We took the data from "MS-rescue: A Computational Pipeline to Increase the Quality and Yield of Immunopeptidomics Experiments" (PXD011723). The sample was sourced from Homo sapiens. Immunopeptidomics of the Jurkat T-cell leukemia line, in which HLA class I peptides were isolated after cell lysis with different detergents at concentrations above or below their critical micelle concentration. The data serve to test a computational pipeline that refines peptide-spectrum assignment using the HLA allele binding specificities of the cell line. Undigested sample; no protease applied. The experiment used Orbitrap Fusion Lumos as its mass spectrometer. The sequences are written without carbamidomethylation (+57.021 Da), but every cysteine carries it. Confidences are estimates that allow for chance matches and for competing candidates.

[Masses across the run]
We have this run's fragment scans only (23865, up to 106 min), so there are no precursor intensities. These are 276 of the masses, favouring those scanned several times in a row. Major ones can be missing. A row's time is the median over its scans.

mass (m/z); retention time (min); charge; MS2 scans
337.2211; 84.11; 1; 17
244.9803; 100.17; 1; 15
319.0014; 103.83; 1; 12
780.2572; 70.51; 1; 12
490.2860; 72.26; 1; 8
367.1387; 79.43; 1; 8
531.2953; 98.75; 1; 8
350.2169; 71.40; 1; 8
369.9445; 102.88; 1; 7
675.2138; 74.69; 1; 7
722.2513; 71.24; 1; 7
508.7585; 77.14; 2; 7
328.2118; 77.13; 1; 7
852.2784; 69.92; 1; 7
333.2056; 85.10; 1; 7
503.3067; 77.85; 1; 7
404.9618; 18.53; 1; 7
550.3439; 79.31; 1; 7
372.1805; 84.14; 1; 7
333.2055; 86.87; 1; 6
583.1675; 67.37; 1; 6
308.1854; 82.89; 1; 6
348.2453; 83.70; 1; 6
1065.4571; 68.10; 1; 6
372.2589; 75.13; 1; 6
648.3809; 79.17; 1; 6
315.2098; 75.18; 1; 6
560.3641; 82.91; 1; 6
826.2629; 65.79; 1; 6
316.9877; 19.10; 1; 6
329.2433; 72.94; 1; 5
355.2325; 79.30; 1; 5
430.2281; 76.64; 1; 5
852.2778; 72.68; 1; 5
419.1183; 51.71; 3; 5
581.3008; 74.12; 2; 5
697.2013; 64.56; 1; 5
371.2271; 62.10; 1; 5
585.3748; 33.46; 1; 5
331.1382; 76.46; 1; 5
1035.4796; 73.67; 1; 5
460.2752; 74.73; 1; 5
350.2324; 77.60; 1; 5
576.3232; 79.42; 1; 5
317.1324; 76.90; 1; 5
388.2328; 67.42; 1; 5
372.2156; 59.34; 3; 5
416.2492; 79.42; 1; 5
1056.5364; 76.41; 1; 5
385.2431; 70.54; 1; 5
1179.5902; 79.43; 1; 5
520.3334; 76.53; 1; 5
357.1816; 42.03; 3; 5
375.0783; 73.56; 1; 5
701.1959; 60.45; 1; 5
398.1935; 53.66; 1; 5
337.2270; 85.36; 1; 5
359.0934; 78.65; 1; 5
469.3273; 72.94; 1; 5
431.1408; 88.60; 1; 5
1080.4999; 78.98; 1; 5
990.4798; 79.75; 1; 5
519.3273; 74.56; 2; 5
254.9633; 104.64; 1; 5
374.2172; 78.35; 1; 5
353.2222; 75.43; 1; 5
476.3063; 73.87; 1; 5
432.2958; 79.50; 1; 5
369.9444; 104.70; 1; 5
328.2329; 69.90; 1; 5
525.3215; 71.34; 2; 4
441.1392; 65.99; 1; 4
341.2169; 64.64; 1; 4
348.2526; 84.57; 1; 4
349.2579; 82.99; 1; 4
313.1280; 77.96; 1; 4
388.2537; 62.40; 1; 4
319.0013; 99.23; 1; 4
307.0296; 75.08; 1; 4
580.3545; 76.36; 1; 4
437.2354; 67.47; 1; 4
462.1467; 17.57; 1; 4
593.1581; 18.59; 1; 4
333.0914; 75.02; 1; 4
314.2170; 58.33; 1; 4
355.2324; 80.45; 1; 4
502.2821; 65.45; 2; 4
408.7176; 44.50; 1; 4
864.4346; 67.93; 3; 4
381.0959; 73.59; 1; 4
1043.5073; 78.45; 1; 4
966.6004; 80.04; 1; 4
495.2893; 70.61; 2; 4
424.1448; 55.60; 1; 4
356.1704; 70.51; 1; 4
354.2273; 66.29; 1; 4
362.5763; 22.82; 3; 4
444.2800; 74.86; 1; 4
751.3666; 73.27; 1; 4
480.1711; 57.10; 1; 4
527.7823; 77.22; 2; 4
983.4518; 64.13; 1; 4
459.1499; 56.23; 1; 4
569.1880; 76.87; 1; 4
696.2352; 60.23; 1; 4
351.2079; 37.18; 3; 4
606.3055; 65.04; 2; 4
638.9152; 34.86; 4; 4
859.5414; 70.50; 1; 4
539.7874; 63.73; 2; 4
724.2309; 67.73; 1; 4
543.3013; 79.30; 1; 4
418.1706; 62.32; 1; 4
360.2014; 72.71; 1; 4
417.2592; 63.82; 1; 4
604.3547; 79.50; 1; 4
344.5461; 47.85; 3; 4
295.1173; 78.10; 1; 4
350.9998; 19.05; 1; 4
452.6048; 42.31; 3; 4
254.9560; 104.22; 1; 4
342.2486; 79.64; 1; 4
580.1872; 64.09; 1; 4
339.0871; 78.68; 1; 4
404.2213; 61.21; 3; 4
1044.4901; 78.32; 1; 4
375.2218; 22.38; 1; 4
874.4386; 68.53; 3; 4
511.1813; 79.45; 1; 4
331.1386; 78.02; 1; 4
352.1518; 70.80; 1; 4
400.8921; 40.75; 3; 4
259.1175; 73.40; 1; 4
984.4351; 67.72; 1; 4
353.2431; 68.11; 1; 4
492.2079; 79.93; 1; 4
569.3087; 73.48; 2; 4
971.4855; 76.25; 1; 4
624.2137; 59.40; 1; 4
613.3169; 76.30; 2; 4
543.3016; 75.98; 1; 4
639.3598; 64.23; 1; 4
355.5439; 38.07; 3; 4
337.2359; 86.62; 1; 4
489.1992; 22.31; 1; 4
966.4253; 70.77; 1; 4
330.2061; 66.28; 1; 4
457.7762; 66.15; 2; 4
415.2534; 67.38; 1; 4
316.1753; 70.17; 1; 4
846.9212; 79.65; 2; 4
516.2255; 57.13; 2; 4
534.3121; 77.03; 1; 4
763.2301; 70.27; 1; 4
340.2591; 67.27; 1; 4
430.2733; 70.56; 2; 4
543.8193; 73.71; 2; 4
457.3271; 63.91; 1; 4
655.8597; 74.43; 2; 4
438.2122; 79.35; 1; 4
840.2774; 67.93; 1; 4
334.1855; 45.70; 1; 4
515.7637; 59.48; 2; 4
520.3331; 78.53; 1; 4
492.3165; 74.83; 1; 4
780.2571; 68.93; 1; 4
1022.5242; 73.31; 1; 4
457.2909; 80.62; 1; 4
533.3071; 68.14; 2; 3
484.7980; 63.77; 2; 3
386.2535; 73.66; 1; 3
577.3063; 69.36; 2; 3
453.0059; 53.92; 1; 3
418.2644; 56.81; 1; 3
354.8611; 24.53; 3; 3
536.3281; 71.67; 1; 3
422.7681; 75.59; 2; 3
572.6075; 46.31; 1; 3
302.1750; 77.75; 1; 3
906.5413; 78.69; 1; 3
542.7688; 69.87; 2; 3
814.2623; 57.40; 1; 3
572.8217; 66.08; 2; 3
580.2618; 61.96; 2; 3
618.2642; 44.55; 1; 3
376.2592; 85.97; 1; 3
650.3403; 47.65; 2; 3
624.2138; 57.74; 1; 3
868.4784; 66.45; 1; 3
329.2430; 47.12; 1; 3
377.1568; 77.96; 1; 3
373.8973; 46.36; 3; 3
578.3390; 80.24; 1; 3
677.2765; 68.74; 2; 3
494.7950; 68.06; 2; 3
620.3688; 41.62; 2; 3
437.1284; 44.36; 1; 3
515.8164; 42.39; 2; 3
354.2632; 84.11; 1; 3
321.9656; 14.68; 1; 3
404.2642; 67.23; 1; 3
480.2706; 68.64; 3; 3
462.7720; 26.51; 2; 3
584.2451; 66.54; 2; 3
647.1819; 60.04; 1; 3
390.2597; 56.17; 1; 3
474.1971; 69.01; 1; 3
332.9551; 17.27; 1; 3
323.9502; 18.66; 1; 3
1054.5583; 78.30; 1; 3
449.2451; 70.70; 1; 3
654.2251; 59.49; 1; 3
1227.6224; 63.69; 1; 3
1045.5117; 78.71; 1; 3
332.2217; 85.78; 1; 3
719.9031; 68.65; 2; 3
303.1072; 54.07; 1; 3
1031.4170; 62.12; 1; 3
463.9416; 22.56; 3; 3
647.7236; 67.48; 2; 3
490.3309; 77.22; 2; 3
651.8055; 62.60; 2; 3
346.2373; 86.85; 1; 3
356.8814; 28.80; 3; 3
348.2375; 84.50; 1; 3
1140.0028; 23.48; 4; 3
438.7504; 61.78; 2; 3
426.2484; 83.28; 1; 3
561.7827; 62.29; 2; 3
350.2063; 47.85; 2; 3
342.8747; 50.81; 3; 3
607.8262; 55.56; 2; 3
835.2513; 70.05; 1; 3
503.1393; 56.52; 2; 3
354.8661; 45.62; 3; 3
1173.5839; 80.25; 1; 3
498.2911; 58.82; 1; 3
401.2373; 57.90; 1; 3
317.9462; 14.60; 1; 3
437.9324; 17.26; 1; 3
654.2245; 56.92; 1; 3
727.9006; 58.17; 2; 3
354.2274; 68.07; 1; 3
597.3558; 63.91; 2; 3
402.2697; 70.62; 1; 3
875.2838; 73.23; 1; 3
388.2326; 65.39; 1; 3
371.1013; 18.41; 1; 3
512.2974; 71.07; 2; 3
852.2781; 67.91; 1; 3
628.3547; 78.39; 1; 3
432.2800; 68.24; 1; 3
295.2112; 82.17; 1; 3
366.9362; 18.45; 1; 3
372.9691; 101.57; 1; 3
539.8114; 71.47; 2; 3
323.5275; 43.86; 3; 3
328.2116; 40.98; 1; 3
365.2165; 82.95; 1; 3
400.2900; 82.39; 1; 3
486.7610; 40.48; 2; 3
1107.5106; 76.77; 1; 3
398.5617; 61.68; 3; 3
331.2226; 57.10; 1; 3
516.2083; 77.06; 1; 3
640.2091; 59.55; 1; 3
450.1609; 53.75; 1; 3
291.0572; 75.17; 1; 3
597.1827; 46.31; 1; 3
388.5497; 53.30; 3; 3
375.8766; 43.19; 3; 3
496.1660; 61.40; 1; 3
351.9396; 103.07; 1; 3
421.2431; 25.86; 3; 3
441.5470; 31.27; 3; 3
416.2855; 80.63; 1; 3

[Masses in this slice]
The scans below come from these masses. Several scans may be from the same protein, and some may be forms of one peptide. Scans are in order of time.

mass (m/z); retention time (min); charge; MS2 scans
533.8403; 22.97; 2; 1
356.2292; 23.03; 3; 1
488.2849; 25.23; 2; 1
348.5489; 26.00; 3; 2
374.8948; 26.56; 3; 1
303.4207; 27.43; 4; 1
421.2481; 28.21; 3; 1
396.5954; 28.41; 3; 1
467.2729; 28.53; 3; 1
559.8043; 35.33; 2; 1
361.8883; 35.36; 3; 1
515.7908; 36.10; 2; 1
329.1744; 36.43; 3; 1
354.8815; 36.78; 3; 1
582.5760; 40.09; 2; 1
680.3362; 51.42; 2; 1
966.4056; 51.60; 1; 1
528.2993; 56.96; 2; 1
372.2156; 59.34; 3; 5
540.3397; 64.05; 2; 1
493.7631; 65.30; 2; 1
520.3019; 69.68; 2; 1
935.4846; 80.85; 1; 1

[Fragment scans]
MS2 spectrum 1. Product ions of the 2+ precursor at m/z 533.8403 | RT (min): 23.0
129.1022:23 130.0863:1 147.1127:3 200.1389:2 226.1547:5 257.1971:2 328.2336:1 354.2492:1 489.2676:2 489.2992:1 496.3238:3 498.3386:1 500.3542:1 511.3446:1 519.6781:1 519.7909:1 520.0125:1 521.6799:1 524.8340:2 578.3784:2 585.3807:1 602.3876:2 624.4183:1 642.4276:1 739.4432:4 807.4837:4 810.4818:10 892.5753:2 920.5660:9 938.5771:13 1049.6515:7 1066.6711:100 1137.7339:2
Assigned peaks: y1 +K at 147.1127, y5 at 489.2992, y6 +L at 602.3876, y7 +H at 739.4432, y8 +A at 810.4818, y9 +K at 938.5771, b2 +KK at 257.1971, b3 +A at 328.2336, b5 +HL at 578.3784, b8 +GTA at 807.4837, b9 +L at 920.5660, y1-H2O at 129.1022, y1-NH3 at 130.0863, a9 at 892.5753, precursor-H2O++ at 524.8340, precursor at 1066.6711
Matches:
1) KKAHLGTALK (high)
Protein: Small ribosomal subunit protein uS12 (RPS23, P62266)

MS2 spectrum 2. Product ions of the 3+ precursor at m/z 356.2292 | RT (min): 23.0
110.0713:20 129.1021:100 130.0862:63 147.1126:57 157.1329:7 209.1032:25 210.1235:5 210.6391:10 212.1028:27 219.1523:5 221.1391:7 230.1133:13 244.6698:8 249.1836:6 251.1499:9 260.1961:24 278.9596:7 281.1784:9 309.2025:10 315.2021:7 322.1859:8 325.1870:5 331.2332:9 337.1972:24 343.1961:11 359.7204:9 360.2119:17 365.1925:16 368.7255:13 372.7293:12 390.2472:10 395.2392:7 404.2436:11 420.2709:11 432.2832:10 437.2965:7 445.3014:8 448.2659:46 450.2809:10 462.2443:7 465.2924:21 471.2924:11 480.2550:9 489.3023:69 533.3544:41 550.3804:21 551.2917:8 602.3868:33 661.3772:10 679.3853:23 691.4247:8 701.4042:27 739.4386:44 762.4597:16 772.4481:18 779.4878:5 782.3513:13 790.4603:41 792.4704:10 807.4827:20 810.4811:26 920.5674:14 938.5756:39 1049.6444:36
The same neutral mass as scan 1, in a different charge state and at about the same time. The peaks in common include scan 1's b8, b9, y1, y5, y6, y7, y8 and y9.
Assigned peaks: y1 +K at 147.1126, y2 +L at 260.1961, y3 +A at 331.2332, y4 +T at 432.2832, y5 +G at 489.3023, y6 +L at 602.3868, y7 +H at 739.4386, y8 +A at 810.4811, y9 +K at 938.5756, b2++ +KK at 129.1021, b4 +AH at 465.2924, b7++ +LGT at 368.7255, b8 +A at 807.4827, b8++ at 404.2436, b9 +L at 920.5674, y1-NH3 at 130.0862, y5-H2O at 471.2924, y8-H2O at 792.4704, b4-NH3 at 448.2659, b5-NH3++ at 281.1784, b7-H2O++ at 359.7204, b7-NH3++ at 360.2119, b8-NH3 at 790.4603, b8-H2O++ at 395.2392, a4 at 437.2965, a8 at 779.4878, int. AH at 209.1032, int. GTA-H2O at 212.1028, int. GTA at 230.1133, int. HL at 251.1499, int. AHL at 322.1859, int. KAH at 337.1972, int. LGTA at 343.1961, int. KAHL at 450.2809, imm H at 110.0713
Matches:
1) KKAHLGTALK (high)
Protein: Small ribosomal subunit protein uS12 (RPS23, P62266)

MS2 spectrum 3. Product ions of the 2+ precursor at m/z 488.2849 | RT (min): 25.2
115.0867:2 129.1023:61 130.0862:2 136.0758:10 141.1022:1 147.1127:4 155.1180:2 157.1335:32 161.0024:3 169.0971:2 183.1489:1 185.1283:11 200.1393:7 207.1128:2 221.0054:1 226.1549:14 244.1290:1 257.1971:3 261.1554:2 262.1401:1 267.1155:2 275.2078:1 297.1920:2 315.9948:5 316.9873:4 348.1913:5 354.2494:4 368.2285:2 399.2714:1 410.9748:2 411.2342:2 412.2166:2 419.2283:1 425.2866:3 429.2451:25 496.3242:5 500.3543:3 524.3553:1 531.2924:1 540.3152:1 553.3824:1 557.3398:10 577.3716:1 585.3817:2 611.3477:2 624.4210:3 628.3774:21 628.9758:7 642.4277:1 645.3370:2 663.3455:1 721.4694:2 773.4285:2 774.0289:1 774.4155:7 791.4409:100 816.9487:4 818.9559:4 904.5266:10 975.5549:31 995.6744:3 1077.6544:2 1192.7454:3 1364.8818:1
Assigned peaks: y1 +K at 147.1127, y2 +N at 261.1554, y4 +PA at 429.2451, y5 +K at 557.3398, y6 +A at 628.3774, y7 +Y at 791.4409, y8 +I at 904.5266, b2 +AI at 185.1283, b3 +Y at 348.1913, b4 +A at 419.2283, y1-H2O at 129.1023, y1-NH3 at 130.0862, y2-NH3 at 244.1290, y4-H2O at 411.2342, y4-NH3 at 412.2166, y5-NH3 at 540.3152, y6-NH3 at 611.3477, y7-NH3 at 774.4155, a2 at 157.1335, precursor at 975.5549, int. PA-CO at 141.1022, int. PA at 169.0971, int. AK at 200.1393, int. KP at 226.1549, int. AKP at 297.1920, int. AKPA at 368.2285, imm Y at 136.0758
Matches:
1) AIYAKPANK (high)
Protein: Actin-related protein 2/3 complex subunit 3 (ARPC3, O15145)

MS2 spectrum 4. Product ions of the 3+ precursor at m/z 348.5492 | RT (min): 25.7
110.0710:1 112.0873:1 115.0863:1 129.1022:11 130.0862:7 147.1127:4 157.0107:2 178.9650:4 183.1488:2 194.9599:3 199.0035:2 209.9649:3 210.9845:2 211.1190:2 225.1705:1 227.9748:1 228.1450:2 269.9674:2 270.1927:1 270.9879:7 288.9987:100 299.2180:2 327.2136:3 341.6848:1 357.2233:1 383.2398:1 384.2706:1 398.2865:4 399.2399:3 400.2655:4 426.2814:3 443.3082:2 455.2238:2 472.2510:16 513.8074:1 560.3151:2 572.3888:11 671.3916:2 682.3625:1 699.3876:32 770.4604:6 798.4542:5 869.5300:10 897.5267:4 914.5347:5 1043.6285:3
Assigned peaks: y1 +K at 147.1127, y5 at 572.3888, b2 +RI at 270.1927, b3 +S at 357.2233, b4 +D at 472.2510, b6 +AR at 699.3876, b7 +V at 798.4542, b8 +V at 897.5267, y1-H2O at 129.1022, y1-NH3 at 130.0862, y8-H2O at 869.5300, b4-NH3 at 455.2238, b6-NH3 at 682.3625, b6-NH3++ at 341.6848, a6 at 671.3916, a7 at 770.4604, precursor at 1043.6285, int. ARV at 327.2136, int. ARVV at 426.2814, imm R-NH3 at 112.0873
Matches:
1) RISDARVVK (high)
Protein: Cytotoxic granule associated RNA binding protein TIA1 (TIA1, P31483)

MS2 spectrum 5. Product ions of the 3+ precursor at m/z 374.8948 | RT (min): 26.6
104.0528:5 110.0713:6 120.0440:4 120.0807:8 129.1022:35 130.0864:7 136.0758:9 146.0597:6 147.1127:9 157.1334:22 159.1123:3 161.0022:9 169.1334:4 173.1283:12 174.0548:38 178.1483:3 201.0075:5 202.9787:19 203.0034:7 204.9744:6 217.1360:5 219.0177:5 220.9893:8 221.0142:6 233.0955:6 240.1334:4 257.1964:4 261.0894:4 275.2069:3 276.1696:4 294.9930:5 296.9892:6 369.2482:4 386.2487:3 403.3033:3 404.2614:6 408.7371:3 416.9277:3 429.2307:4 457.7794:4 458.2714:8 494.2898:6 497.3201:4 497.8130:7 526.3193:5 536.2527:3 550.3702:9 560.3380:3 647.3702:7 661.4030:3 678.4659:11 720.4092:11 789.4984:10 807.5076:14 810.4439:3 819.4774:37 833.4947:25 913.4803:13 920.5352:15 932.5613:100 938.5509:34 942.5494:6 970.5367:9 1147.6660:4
Assigned peaks: y1 +K at 147.1127, y2 +K at 275.2069, y3 +K at 403.3033, y4 +F at 550.3702, y5 +K at 678.4659, y6 +E at 807.5076, y6++ at 404.2614, y7 +M at 938.5509, y8++ +L at 526.3193, y1-H2O at 129.1022, y1-NH3 at 130.0864, y2-H2O at 257.1964, y6-H2O at 789.4984, y7-H2O at 920.5352, a2 at 157.1334, int. MEKF at 536.2527, imm M at 104.0528, imm F at 120.0807
Matches:
1) ALMEKFKKK (high)
Protein: Tumor necrosis factor alpha-induced protein 8 (TNFAIP8, O95379)

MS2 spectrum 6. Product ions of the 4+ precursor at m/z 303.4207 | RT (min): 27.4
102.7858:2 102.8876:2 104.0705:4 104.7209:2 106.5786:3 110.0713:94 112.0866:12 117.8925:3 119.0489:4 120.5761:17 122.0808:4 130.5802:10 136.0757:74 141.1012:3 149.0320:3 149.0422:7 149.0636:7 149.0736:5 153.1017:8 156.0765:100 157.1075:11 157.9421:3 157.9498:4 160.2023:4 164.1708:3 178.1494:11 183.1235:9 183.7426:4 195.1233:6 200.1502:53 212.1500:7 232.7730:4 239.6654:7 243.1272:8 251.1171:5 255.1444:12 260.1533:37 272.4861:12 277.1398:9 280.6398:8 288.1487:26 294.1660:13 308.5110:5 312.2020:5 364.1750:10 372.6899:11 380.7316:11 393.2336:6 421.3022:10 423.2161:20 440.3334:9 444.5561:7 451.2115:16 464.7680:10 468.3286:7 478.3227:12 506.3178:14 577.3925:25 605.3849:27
Assigned peaks: y1 +H at 156.0765, y2 +V at 255.1444, y5++ +RVL at 312.2020, y6++ +H at 380.7316, y7+++ +Y at 308.5110, b2 +RM at 288.1487, b3 +Y at 451.2115, b5++ +HR at 372.6899, b5-NH3++ at 364.1750, a2 at 260.1533, a3 at 423.2161, int. HR at 294.1660, int. HRV at 393.2336, int. RVLV at 468.3286, int. HRVL at 506.3178, imm H at 110.0713, imm R-NH3 at 112.0866, imm Y at 136.0757
Matches:
1) RMYHRVLVH (high)
Protein: Probable ATP-dependent RNA helicase DDX60-like (DDX60L, Q5H9U9)

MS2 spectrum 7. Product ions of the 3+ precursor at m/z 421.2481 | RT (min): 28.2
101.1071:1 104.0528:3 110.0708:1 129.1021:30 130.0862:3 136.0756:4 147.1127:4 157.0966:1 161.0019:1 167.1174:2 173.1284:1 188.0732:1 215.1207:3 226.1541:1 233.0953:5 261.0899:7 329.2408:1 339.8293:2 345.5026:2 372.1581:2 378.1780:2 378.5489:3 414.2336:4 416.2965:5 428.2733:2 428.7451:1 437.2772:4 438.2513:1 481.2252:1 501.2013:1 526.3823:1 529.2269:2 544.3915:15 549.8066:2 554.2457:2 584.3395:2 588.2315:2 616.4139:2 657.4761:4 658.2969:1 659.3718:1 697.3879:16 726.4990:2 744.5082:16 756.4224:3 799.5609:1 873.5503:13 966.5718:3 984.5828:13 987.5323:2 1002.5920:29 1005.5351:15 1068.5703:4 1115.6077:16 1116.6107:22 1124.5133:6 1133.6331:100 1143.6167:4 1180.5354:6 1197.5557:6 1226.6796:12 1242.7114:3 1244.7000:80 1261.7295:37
Assigned peaks: y1 +K at 147.1127, y3 +RL at 416.2965, y4 +K at 544.3915, y5 +L at 657.4761, y5++ at 329.2408, y6 +S at 744.5082, y7 +E at 873.5503, y7++ at 437.2772, y8 +E at 1002.5920, y9 +M at 1133.6331, y9+++ at 378.5489, y1-H2O at 129.1021, y1-NH3 at 130.0862, y4-H2O at 526.3823, y6-H2O at 726.4990, y7-H2O++ at 428.2733, y8-H2O at 984.5828, y9-NH3 at 1116.6107, b3-NH3 at 372.1581, b4-NH3 at 501.2013, b5-NH3 at 588.2315, b9-NH3++ at 549.8066, a1 at 101.1071, precursor at 1261.7295, int. ME-CO at 233.0953, int. ME at 261.0899, imm M at 104.0528
Matches:
1) KMEESLKRLK (high)
Protein: Conserved oligomeric Golgi complex subunit 2 (COG2, Q14746)

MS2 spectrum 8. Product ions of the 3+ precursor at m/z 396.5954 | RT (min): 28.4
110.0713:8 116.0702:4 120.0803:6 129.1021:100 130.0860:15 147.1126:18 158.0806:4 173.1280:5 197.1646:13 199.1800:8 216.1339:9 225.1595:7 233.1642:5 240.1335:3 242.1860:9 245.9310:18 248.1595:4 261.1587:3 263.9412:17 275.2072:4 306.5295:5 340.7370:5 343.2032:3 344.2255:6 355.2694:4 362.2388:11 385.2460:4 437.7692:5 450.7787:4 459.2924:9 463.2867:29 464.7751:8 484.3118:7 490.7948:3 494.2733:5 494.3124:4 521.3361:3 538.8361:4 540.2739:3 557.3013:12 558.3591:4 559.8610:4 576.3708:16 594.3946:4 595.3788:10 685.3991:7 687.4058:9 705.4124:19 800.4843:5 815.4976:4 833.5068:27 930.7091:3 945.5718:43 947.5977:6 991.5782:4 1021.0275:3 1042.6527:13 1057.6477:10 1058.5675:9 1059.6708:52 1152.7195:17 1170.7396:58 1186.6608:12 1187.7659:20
Assigned peaks: y1 +K at 147.1126, y2 +K at 275.2072, y3 +S at 362.2388, y4 +T at 463.2867, y5 +L at 576.3708, y6 +E at 705.4124, y7 +K at 833.5068, y9 +LL at 1059.6708, b2 +KL at 242.1860, b3 +L at 355.2694, b9++ at 521.3361, y1-H2O at 129.1021, y1-NH3 at 130.0860, y3-H2O at 344.2255, y5-H2O at 558.3591, y6-H2O at 687.4058, y7-H2O at 815.4976, y9-NH3 at 1042.6527, b2-NH3 at 225.1595, b5-H2O at 594.3946, b5-NH3 at 595.3788, precursor at 1187.7659, int. LLKE at 484.3118
Matches:
1) KLLKELTSKK (high)
Protein: Alpha-1,3-mannosyl-glycoprotein 4-beta-N-acetylglucosaminyltransferase A (MGAT4A, Q9UM21)

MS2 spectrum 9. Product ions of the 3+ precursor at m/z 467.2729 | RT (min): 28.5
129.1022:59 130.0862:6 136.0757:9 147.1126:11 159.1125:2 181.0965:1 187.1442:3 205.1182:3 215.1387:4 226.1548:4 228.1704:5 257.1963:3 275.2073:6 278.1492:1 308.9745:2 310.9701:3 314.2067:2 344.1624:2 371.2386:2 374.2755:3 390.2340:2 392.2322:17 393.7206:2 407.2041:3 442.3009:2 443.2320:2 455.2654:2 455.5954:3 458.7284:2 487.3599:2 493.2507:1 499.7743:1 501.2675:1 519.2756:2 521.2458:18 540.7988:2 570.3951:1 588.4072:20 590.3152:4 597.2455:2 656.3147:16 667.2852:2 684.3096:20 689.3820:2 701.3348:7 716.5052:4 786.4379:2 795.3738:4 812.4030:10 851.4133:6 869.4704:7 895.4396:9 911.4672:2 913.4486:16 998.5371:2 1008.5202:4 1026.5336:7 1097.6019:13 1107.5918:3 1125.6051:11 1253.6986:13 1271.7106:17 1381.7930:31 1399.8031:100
Assigned peaks: y1 +K at 147.1126, y2 +K at 275.2073, y3 +V at 374.2755, y4 +I at 487.3599, y5 +T at 588.4072, y6 +K at 716.5052, b3 +RSY at 407.2041, b4 +N at 521.2458, b5 +Y at 684.3096, b6 +K at 812.4030, b7 +T at 913.4486, b8 +I at 1026.5336, b9 +V at 1125.6051, b10 +K at 1253.6986, y1-H2O at 129.1022, y1-NH3 at 130.0862, y2-H2O at 257.1963, y5-H2O at 570.3951, b5-NH3 at 667.2852, b6-NH3 at 795.3738, b7-H2O at 895.4396, b8-H2O at 1008.5202, b9-H2O at 1107.5918, a4 at 493.2507, a5 at 656.3147, a8 at 998.5371, a9 at 1097.6019, precursor at 1399.8031, int. TIV at 314.2067, int. KTIV at 442.3009, imm Y at 136.0757
Matches:
1) RSYNYKTIVKK (high)
Protein: Zinc finger protein 770 (ZNF770, Q6IQ21)

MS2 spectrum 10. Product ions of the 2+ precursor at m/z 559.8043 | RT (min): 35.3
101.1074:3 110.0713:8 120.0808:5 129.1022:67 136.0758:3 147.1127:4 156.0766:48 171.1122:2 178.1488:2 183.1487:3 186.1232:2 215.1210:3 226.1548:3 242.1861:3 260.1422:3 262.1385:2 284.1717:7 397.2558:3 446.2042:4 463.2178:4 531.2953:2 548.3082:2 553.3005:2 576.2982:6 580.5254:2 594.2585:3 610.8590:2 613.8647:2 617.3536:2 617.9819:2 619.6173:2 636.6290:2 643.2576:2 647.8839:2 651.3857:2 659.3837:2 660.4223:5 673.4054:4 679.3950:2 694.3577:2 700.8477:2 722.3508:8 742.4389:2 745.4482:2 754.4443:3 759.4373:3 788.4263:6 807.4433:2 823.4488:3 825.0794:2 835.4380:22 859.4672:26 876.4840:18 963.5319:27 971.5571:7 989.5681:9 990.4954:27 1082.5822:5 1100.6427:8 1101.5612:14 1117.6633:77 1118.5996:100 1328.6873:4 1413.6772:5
Assigned peaks: y1 +H at 156.0766, y2 +K at 284.1717, y3 +L at 397.2558, y5 +IY at 673.4054, y6 +D at 788.4263, y7 +A at 859.4672, b2 +KM at 260.1422, b4 +AD at 446.2042, b6 +IY at 722.3508, b7 +L at 835.4380, b8 +K at 963.5319, a1 at 101.1074, a6 at 694.3577, a7 at 807.4433, precursor at 1118.5996, int. ADIY at 463.2178, imm H at 110.0713, imm Y at 136.0758
Matches:
1) KMADIYLKH (high)
Protein: Tetratricopeptide repeat protein 21B (TTC21B, Q7Z4L5)

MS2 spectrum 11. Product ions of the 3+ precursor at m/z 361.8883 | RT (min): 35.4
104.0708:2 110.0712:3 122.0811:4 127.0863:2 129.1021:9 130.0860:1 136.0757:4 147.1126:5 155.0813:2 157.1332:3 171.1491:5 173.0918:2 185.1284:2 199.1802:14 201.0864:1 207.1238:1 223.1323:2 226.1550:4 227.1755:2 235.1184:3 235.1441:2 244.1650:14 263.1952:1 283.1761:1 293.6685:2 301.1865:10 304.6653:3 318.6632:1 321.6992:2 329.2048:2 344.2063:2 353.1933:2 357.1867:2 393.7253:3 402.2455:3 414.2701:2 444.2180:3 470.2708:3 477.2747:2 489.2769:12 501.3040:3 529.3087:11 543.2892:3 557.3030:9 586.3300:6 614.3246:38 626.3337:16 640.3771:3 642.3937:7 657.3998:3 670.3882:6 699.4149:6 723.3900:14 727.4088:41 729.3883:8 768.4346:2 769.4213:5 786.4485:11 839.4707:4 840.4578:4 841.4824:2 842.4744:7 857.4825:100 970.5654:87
Assigned peaks: y1 +K at 147.1126, y2 +P at 244.1650, y3 +G at 301.1865, y4 +L at 414.2701, y5 +S at 501.3040, y6 +R at 657.3998, y6++ at 329.2048, y7 +E at 786.4485, y7++ at 393.7253, y8 +A at 857.4825, y9 +L at 970.5654, b2 +IL at 227.1755, b6 at 670.3882, y1-H2O at 129.1021, y1-NH3 at 130.0860, y2-H2O at 226.1550, y6-NH3 at 640.3771, y7-H2O at 768.4346, y7-NH3 at 769.4213, y8-H2O at 839.4707, y8-NH3 at 840.4578, y9-NH3++ at 477.2747, b5-H2O++ at 283.1761, a2 at 199.1802, a6 at 642.3937, int. GP-CO at 127.0863, int. GP at 155.0813, int. LA-CO at 157.1332, int. AE-CO at 173.0918, int. LA at 185.1284, int. AE at 201.0864, int. AER at 357.1867, int. AERS at 444.2180, int. LAER at 470.2708
Matches:
1) ILAERSLGPK (high)
Protein: Choline kinase alpha (CHKA, P35790)

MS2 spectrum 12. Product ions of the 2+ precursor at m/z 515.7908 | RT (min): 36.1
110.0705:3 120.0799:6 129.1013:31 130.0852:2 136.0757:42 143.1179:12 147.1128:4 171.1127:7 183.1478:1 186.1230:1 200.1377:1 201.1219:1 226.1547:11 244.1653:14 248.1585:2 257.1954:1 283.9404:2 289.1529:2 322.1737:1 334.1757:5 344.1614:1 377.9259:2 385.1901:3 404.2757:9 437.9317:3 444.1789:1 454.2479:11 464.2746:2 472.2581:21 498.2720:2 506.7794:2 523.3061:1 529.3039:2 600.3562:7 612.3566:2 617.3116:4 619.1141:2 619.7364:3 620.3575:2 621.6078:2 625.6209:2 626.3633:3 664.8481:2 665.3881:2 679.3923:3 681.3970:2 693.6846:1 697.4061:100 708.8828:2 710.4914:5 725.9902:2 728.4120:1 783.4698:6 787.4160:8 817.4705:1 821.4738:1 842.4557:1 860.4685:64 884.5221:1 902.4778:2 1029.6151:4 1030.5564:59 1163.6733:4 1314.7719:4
Assigned peaks: y1 +K at 147.1128, y2 +P at 244.1653, y4 +PM at 472.2581, y5 +K at 600.3562, y6 +P at 697.4061, y7 +Y at 860.4685, b2 +GL at 171.1127, b3 +Y at 334.1757, b7 at 787.4160, y1-H2O at 129.1013, y1-NH3 at 130.0852, y2-H2O at 226.1547, y4-H2O at 454.2479, a2 at 143.1179, imm Y at 136.0757
Matches:
1) GLYPKPMPK (high)
Protein: tRNA-uridine aminocarboxypropyltransferase 2 (DTWD2, Q8NBA8)

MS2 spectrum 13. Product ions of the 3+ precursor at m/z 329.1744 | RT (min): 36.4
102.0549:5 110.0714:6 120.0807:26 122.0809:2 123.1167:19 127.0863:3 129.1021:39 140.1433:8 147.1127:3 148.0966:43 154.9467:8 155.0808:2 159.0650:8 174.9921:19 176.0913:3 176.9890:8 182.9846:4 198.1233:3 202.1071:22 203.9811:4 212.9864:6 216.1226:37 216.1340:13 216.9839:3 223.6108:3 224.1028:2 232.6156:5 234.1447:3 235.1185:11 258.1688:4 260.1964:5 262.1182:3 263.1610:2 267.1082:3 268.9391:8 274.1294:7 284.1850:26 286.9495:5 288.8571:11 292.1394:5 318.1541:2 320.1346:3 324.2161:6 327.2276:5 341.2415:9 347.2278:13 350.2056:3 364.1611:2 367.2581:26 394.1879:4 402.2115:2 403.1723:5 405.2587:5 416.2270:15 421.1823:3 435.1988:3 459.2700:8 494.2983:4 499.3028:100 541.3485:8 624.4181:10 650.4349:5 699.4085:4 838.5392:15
Assigned peaks: y2 +KL at 260.1964, y3 +S at 347.2278, y4 +F at 494.2983, b2 +GP at 155.0808, b3 +H at 292.1394, b4 +E at 421.1823, b3-H2O at 274.1294, b4-H2O at 403.1723, a2 at 127.0863, imm E at 102.0549, imm H at 110.0714, imm F at 120.0807
Matches:
1) GPHEAFSKL (fairly high)
Protein: Zinc finger protein with KRAB and SCAN domains 2 (ZKSCAN2, Q63HK3) (or a close relative)

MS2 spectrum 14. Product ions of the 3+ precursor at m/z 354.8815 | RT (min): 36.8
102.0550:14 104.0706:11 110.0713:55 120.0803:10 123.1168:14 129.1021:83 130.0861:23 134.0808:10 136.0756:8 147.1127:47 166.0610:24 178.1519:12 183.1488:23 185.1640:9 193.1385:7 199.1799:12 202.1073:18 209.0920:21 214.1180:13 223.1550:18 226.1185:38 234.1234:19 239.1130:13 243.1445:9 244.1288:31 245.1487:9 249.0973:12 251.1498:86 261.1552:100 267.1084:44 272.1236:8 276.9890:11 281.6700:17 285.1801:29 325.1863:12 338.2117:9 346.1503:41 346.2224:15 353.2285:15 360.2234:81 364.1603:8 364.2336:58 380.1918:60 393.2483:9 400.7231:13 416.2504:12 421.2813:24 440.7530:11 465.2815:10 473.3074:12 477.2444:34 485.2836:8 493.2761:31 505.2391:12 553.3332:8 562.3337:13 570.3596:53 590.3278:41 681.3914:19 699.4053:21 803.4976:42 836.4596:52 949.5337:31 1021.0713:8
Assigned peaks: y1 +K at 147.1127, y2 +N at 261.1552, y3 +V at 360.2234, y4 +I at 473.3074, y5 +P at 570.3596, y6 +E at 699.4053, y7 +H at 836.4596, b3 +LLH at 364.2336, b4 +E at 493.2761, b5 +P at 590.3278, y1-H2O at 129.1021, y1-NH3 at 130.0861, y2-H2O at 243.1445, y2-NH3 at 244.1288, y5-NH3 at 553.3332, y6-H2O at 681.3914, b3-H2O at 346.2224, a2 at 199.1799, a4 at 465.2815, a5 at 562.3337, int. VN at 214.1180, int. LH-CO at 223.1550, int. HE-CO at 239.1130, int. HE-H2O at 249.0973, int. LH at 251.1498, int. HE at 267.1084, int. HEP-H2O at 346.1503, int. HEP at 364.1603, int. LHE at 380.1918, int. LHEP at 477.2444, imm E at 102.0550, imm H at 110.0713
Matches:
1) LLHEPIVNK (high)
Protein: Pescadillo homolog (PES1, O00541)

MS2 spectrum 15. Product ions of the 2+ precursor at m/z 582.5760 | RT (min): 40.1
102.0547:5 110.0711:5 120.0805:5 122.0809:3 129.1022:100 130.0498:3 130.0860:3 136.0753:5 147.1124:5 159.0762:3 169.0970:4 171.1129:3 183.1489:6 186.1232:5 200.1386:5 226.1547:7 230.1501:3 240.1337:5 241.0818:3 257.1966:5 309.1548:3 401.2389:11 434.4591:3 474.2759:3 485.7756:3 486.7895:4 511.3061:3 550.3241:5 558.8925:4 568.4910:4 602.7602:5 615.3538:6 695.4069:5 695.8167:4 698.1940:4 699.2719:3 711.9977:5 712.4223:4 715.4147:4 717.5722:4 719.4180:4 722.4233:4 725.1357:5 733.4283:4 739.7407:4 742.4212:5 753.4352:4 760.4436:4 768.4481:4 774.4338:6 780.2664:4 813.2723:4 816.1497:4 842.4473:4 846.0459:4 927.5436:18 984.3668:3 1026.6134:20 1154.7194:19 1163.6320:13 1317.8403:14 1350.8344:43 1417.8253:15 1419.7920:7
Assigned peaks: none made
Matches: unassigned

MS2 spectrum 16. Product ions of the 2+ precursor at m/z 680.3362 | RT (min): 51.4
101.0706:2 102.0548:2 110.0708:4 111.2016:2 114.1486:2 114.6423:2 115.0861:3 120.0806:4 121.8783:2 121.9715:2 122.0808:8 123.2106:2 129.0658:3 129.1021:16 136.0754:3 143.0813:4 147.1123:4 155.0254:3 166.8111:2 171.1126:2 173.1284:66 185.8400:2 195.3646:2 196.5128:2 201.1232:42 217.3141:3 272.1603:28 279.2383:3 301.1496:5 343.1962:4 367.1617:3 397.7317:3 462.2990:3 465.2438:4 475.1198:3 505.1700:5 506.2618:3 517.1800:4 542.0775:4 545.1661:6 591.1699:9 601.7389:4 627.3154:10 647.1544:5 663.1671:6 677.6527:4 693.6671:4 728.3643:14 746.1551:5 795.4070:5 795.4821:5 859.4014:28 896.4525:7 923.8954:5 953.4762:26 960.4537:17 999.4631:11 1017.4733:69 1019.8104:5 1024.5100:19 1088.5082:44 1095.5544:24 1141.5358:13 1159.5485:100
Assigned peaks: y1 +K at 147.1123, y5 at 627.3154, y6 +T at 728.3643, y7 +M at 859.4014, y8 +T at 960.4537, y9 +G at 1017.4733, y10 +A at 1088.5082, y11 +A at 1159.5485, b2 +TV at 201.1232, b3 +A at 272.1603, b4 +A at 343.1962, y1-H2O at 129.1021, y7-CH4SO at 795.4070, y8-CH4SO at 896.4525, y9-CH4SO at 953.4762, y9-H2O at 999.4631, y10-CH4SO at 1024.5100, y11-CH4SO at 1095.5544, y11-H2O at 1141.5358, a2 at 173.1284, int. AG-CO at 101.0706, int. AA-CO at 115.0861, int. AG at 129.0658, int. AA at 143.0813, int. VA at 171.1126, int. AAGT at 301.1496, imm Y at 136.0754
Matches:
1) TVAAGTMTGM[+15.9949]LYK (high)
Protein: Mitochondrial import inner membrane translocase subunit Tim23B (TIMM23B, Q5SRD1) (or a close relative)

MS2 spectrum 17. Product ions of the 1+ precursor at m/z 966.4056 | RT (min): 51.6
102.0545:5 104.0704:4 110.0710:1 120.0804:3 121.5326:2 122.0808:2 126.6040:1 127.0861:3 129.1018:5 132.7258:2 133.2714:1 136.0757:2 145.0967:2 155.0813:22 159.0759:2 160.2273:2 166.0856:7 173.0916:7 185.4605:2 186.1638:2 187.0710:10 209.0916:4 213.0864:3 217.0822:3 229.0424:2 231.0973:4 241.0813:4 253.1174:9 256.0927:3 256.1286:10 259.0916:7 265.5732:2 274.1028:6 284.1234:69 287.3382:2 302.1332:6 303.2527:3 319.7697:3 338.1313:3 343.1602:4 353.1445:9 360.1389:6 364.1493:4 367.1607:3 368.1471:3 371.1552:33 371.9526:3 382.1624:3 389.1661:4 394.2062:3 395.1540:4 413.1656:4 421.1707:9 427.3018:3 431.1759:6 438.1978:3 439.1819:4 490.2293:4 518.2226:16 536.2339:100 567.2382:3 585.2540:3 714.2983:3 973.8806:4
Assigned peaks: y1 +F at 166.0856, y2 +S at 253.1174, y3 +E at 382.1624, y4 +G at 439.1819, y5 +P at 536.2339, b2 +AT at 173.0916, b3 +E at 302.1332, b4 +E at 431.1759, b6 +PG at 585.2540, b7 +E at 714.2983, y3-H2O at 364.1493, y4-H2O at 421.1707, y5-H2O at 518.2226, b4-H2O at 413.1656, b6-H2O at 567.2382, a2 at 145.0967, int. GES-H2O at 256.0927, int. GES at 274.1028, int. EPG at 284.1234, int. TEE at 360.1389, int. PGES at 371.1552, imm E at 102.0545, imm F at 120.0804
Matches:
1) ATEEPGESF (high)
Protein: Interleukin-32 (IL32, P24001)

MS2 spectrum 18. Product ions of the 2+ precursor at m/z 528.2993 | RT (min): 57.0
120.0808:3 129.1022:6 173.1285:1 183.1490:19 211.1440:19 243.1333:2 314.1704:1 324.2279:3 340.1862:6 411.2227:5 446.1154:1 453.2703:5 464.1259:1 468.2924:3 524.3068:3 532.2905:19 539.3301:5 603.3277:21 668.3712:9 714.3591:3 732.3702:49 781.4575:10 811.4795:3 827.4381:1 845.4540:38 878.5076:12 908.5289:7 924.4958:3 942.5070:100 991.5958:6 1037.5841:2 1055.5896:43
Assigned peaks: y4 at 532.2905, y5 +A at 603.3277, y6 +E at 732.3702, y7 +I at 845.4540, y8 +P at 942.5070, b2 +LP at 211.1440, b3 +I at 324.2279, b4 +E at 453.2703, b5 +A at 524.3068, y4-CH4SO at 468.2924, y5-CH4SO at 539.3301, y6-CH4SO at 668.3712, y6-H2O at 714.3591, y7-CH4SO at 781.4575, y7-H2O at 827.4381, y8-CH4SO at 878.5076, y8-H2O at 924.4958, a2 at 183.1490, precursor at 1055.5896, int. IE at 243.1333, int. IEA at 314.1704, int. PIE at 340.1862, int. PIEA at 411.2227
Matches:
1) LPIEAPIRM[+15.9949] (high)
Protein: Cytochrome c oxidase subunit 2 (MT-CO2, P00403)

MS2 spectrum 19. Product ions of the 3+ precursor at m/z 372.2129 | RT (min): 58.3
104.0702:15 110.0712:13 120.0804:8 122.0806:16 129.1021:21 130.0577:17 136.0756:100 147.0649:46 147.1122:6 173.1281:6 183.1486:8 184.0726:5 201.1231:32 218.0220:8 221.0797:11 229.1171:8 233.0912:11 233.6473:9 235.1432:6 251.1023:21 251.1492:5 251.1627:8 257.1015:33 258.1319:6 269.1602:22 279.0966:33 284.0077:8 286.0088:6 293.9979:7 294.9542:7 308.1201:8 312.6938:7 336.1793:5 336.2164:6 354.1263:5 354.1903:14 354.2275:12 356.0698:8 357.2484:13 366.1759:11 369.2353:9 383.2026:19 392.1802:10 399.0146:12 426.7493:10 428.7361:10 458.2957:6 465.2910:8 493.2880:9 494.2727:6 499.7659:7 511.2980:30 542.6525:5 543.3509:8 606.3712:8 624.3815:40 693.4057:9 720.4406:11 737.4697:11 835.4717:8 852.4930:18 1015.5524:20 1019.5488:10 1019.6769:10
Assigned peaks: y2 +HL at 269.1602, y3 +N at 383.2026, y4 +K at 511.2980, y5 +L at 624.3815, y5++ at 312.6938, y6 +L at 737.4697, y6++ at 369.2353, y7 +D at 852.4930, y7++ at 426.7493, y8 +Y at 1015.5524, y2-H2O at 251.1492, y3-NH3 at 366.1759, y4-H2O at 493.2880, y4-NH3 at 494.2727, y6-NH3 at 720.4406, y7-NH3 at 835.4717, y8-NH3++ at 499.7659, a2 at 235.1432, int. YDL at 392.1802, imm H at 110.0712, imm Y at 136.0756
Matches:
1) VYDLLKNHL (high)
Protein: M-phase phosphoprotein 8 (MPHOSPH8, Q99549)

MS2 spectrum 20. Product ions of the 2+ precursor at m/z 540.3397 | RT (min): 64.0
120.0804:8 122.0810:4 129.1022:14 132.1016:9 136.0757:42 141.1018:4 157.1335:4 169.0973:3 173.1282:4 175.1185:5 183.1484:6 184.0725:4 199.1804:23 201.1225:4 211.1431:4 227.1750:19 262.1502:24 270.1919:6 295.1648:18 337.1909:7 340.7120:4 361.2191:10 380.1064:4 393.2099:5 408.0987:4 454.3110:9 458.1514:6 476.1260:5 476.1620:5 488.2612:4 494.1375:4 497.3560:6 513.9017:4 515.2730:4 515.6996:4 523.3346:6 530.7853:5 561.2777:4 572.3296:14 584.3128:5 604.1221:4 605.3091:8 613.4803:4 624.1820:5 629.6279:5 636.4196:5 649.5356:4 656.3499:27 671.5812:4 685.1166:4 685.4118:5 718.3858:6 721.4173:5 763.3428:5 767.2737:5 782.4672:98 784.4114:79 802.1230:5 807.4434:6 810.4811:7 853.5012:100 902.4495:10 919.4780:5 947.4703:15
Assigned peaks: y1 +R at 175.1185, y4 +FLH at 572.3296, y5 +I at 685.4118, y6 +P at 782.4672, y7 +A at 853.5012, b2 +LI at 227.1750, a2 at 199.1804, imm F at 120.0804
Matches:
1) LIAPIFLHR (high)
Protein: Polycomb protein SUZ12 (SUZ12, Q15022)
Likely also present: SPRFPAQYL (2+), giving y1 at 132.1016, y2 at 295.1648, b4 at 488.2612, b6 at 656.3499, b7 at 784.4114, b8 at 947.4703

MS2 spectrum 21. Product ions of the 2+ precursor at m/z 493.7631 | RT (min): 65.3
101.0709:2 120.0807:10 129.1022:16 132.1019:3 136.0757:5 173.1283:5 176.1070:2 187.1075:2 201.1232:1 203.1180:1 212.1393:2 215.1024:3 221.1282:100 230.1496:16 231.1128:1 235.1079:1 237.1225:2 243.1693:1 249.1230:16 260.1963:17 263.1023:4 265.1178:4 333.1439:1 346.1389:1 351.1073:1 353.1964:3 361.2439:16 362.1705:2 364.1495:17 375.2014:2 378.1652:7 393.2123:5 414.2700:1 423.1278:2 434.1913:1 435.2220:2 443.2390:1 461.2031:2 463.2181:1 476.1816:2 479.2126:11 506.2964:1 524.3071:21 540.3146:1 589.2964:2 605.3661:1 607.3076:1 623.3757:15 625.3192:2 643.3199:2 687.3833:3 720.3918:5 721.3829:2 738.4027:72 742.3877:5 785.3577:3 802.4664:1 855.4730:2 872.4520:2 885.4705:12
Assigned peaks: y1 +L at 132.1019, y2 +K at 260.1963, y3 +T at 361.2439, y4 +Y at 524.3071, y5 +V at 623.3757, y6 +D at 738.4027, y7 +F at 885.4705, y7++ at 443.2390, b2 +TF at 249.1230, b3 +D at 364.1495, b4 +V at 463.2181, y2-NH3 at 243.1693, y4-H2O at 506.2964, y5-H2O at 605.3661, y6-H2O at 720.3918, y6-NH3 at 721.3829, b2-H2O at 231.1128, b3-H2O at 346.1389, a2 at 221.1282, a4 at 435.2220, int. DV-CO at 187.1075, int. TK-H2O at 212.1393, int. DV at 215.1024, int. TK at 230.1496, int. FD-CO at 235.1079, int. YT-CO at 237.1225, int. FD at 263.1023, int. YT at 265.1178, int. FDV at 362.1705, int. YTK-H2O at 375.2014, int. DVY at 378.1652, int. YTK at 393.2123, int. DVYT at 479.2126, imm F at 120.0807, imm Y at 136.0757
Matches:
1) TFDVYTKL (high)
Protein: Protein SCAI (SCAI, Q8N9R8)

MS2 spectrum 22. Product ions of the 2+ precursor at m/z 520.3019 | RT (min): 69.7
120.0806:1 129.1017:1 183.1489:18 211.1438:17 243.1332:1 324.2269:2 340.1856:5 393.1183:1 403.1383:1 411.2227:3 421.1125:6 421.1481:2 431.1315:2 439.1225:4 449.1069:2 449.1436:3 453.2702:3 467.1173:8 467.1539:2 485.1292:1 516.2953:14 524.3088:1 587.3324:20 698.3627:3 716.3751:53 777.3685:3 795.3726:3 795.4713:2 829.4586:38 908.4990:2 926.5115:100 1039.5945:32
Compared with scan 18, the neutral mass is about 15.99 Da lighter. Recurring here: that scan's b2, b3, b4 and b5. Moved by the same mass: that scan's y4 to 516.2953, y5 to 587.3324, y6 to 716.3751, y7 to 829.4586, y8 to 926.5115.
Assigned peaks: y4 at 516.2953, y5 +A at 587.3324, y6 +E at 716.3751, y7 +I at 829.4586, y8 +P at 926.5115, b2 +LP at 211.1438, b3 +I at 324.2269, b4 +E at 453.2702, b5 +A at 524.3088, y6-H2O at 698.3627, y8-H2O at 908.4990, a2 at 183.1489, precursor at 1039.5945, int. IE at 243.1332, int. PIE at 340.1856, int. PIEA at 411.2227
Matches:
1) LPIEAPIRM (high)
Protein: Cytochrome c oxidase subunit 2 (MT-CO2, P00403)

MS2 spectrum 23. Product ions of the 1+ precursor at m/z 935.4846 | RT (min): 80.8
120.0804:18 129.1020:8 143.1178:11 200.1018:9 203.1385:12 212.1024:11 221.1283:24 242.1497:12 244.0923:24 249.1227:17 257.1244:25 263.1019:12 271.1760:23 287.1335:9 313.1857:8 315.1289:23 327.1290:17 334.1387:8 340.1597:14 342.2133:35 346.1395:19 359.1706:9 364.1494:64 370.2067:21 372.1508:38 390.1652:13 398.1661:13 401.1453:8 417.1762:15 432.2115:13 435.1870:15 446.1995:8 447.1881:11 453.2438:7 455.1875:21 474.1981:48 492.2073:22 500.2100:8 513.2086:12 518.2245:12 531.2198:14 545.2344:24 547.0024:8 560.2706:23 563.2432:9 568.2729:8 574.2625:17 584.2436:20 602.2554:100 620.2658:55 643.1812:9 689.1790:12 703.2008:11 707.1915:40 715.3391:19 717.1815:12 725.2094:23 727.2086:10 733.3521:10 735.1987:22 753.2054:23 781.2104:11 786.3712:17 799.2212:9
Assigned peaks: y2 +AL at 203.1385, b2 +TF at 249.1227, b3 +D at 364.1494, b4 +A at 435.1870, b5 +G at 492.2073, b6 +A at 563.2432, b7 +G at 620.2658, b8 +I at 733.3521, b5-H2O at 474.1981, b6-H2O at 545.2344, b7-H2O at 602.2554, b8-H2O at 715.3391, b9-H2O at 786.3712, a2 at 221.1283, int. AGA at 200.1018, int. AGI at 242.1497, int. DAG at 244.0923, int. AGAG at 257.1244, int. AGIA at 313.1857, int. DAGA at 315.1289, int. FDA at 334.1387, imm F at 120.0804
Matches:
1) TFDAGAGIAL (high)
Protein: Glyceraldehyde-3-phosphate dehydrogenase (GAPDH, P04406)

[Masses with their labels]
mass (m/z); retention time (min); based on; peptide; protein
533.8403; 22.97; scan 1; KKAHLGTALK; RPS23
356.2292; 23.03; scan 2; KKAHLGTALK; RPS23
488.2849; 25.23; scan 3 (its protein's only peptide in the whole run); AIYAKPANK; ARPC3 (rests on one peptide)
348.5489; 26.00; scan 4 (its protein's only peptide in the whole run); RISDARVVK; TIA1 (rests on one peptide)
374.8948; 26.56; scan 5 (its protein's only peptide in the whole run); ALMEKFKKK; TNFAIP8 (rests on one peptide)
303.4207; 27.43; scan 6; RMYHRVLVH; DDX60L
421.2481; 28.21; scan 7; KMEESLKRLK; COG2
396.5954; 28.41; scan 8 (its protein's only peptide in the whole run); KLLKELTSKK; MGAT4A (rests on one peptide)
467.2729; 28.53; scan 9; RSYNYKTIVKK; ZNF770
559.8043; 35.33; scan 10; KMADIYLKH; TTC21B
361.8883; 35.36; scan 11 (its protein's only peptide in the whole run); ILAERSLGPK; CHKA (rests on one peptide)
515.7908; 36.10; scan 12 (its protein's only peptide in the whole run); GLYPKPMPK; DTWD2 (rests on one peptide)
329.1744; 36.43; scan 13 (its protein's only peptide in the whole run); GPHEAFSKL; ZKSCAN2 (or a close relative) (rests on one peptide)
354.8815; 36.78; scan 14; LLHEPIVNK; PES1
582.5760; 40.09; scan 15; not assigned; -
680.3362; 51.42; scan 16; TVAAGTMTGM[+15.9949]LYK; TIMM23B (or a close relative)
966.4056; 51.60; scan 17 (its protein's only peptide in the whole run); ATEEPGESF; IL32 (rests on one peptide)
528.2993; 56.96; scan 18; LPIEAPIRM[+15.9949]; MT-CO2
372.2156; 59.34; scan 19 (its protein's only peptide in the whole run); VYDLLKNHL; MPHOSPH8 (rests on one peptide)
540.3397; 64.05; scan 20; LIAPIFLHR; SUZ12
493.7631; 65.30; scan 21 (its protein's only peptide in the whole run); TFDVYTKL; SCAI (rests on one peptide)
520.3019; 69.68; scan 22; LPIEAPIRM; MT-CO2
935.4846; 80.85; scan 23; TFDAGAGIAL; GAPDH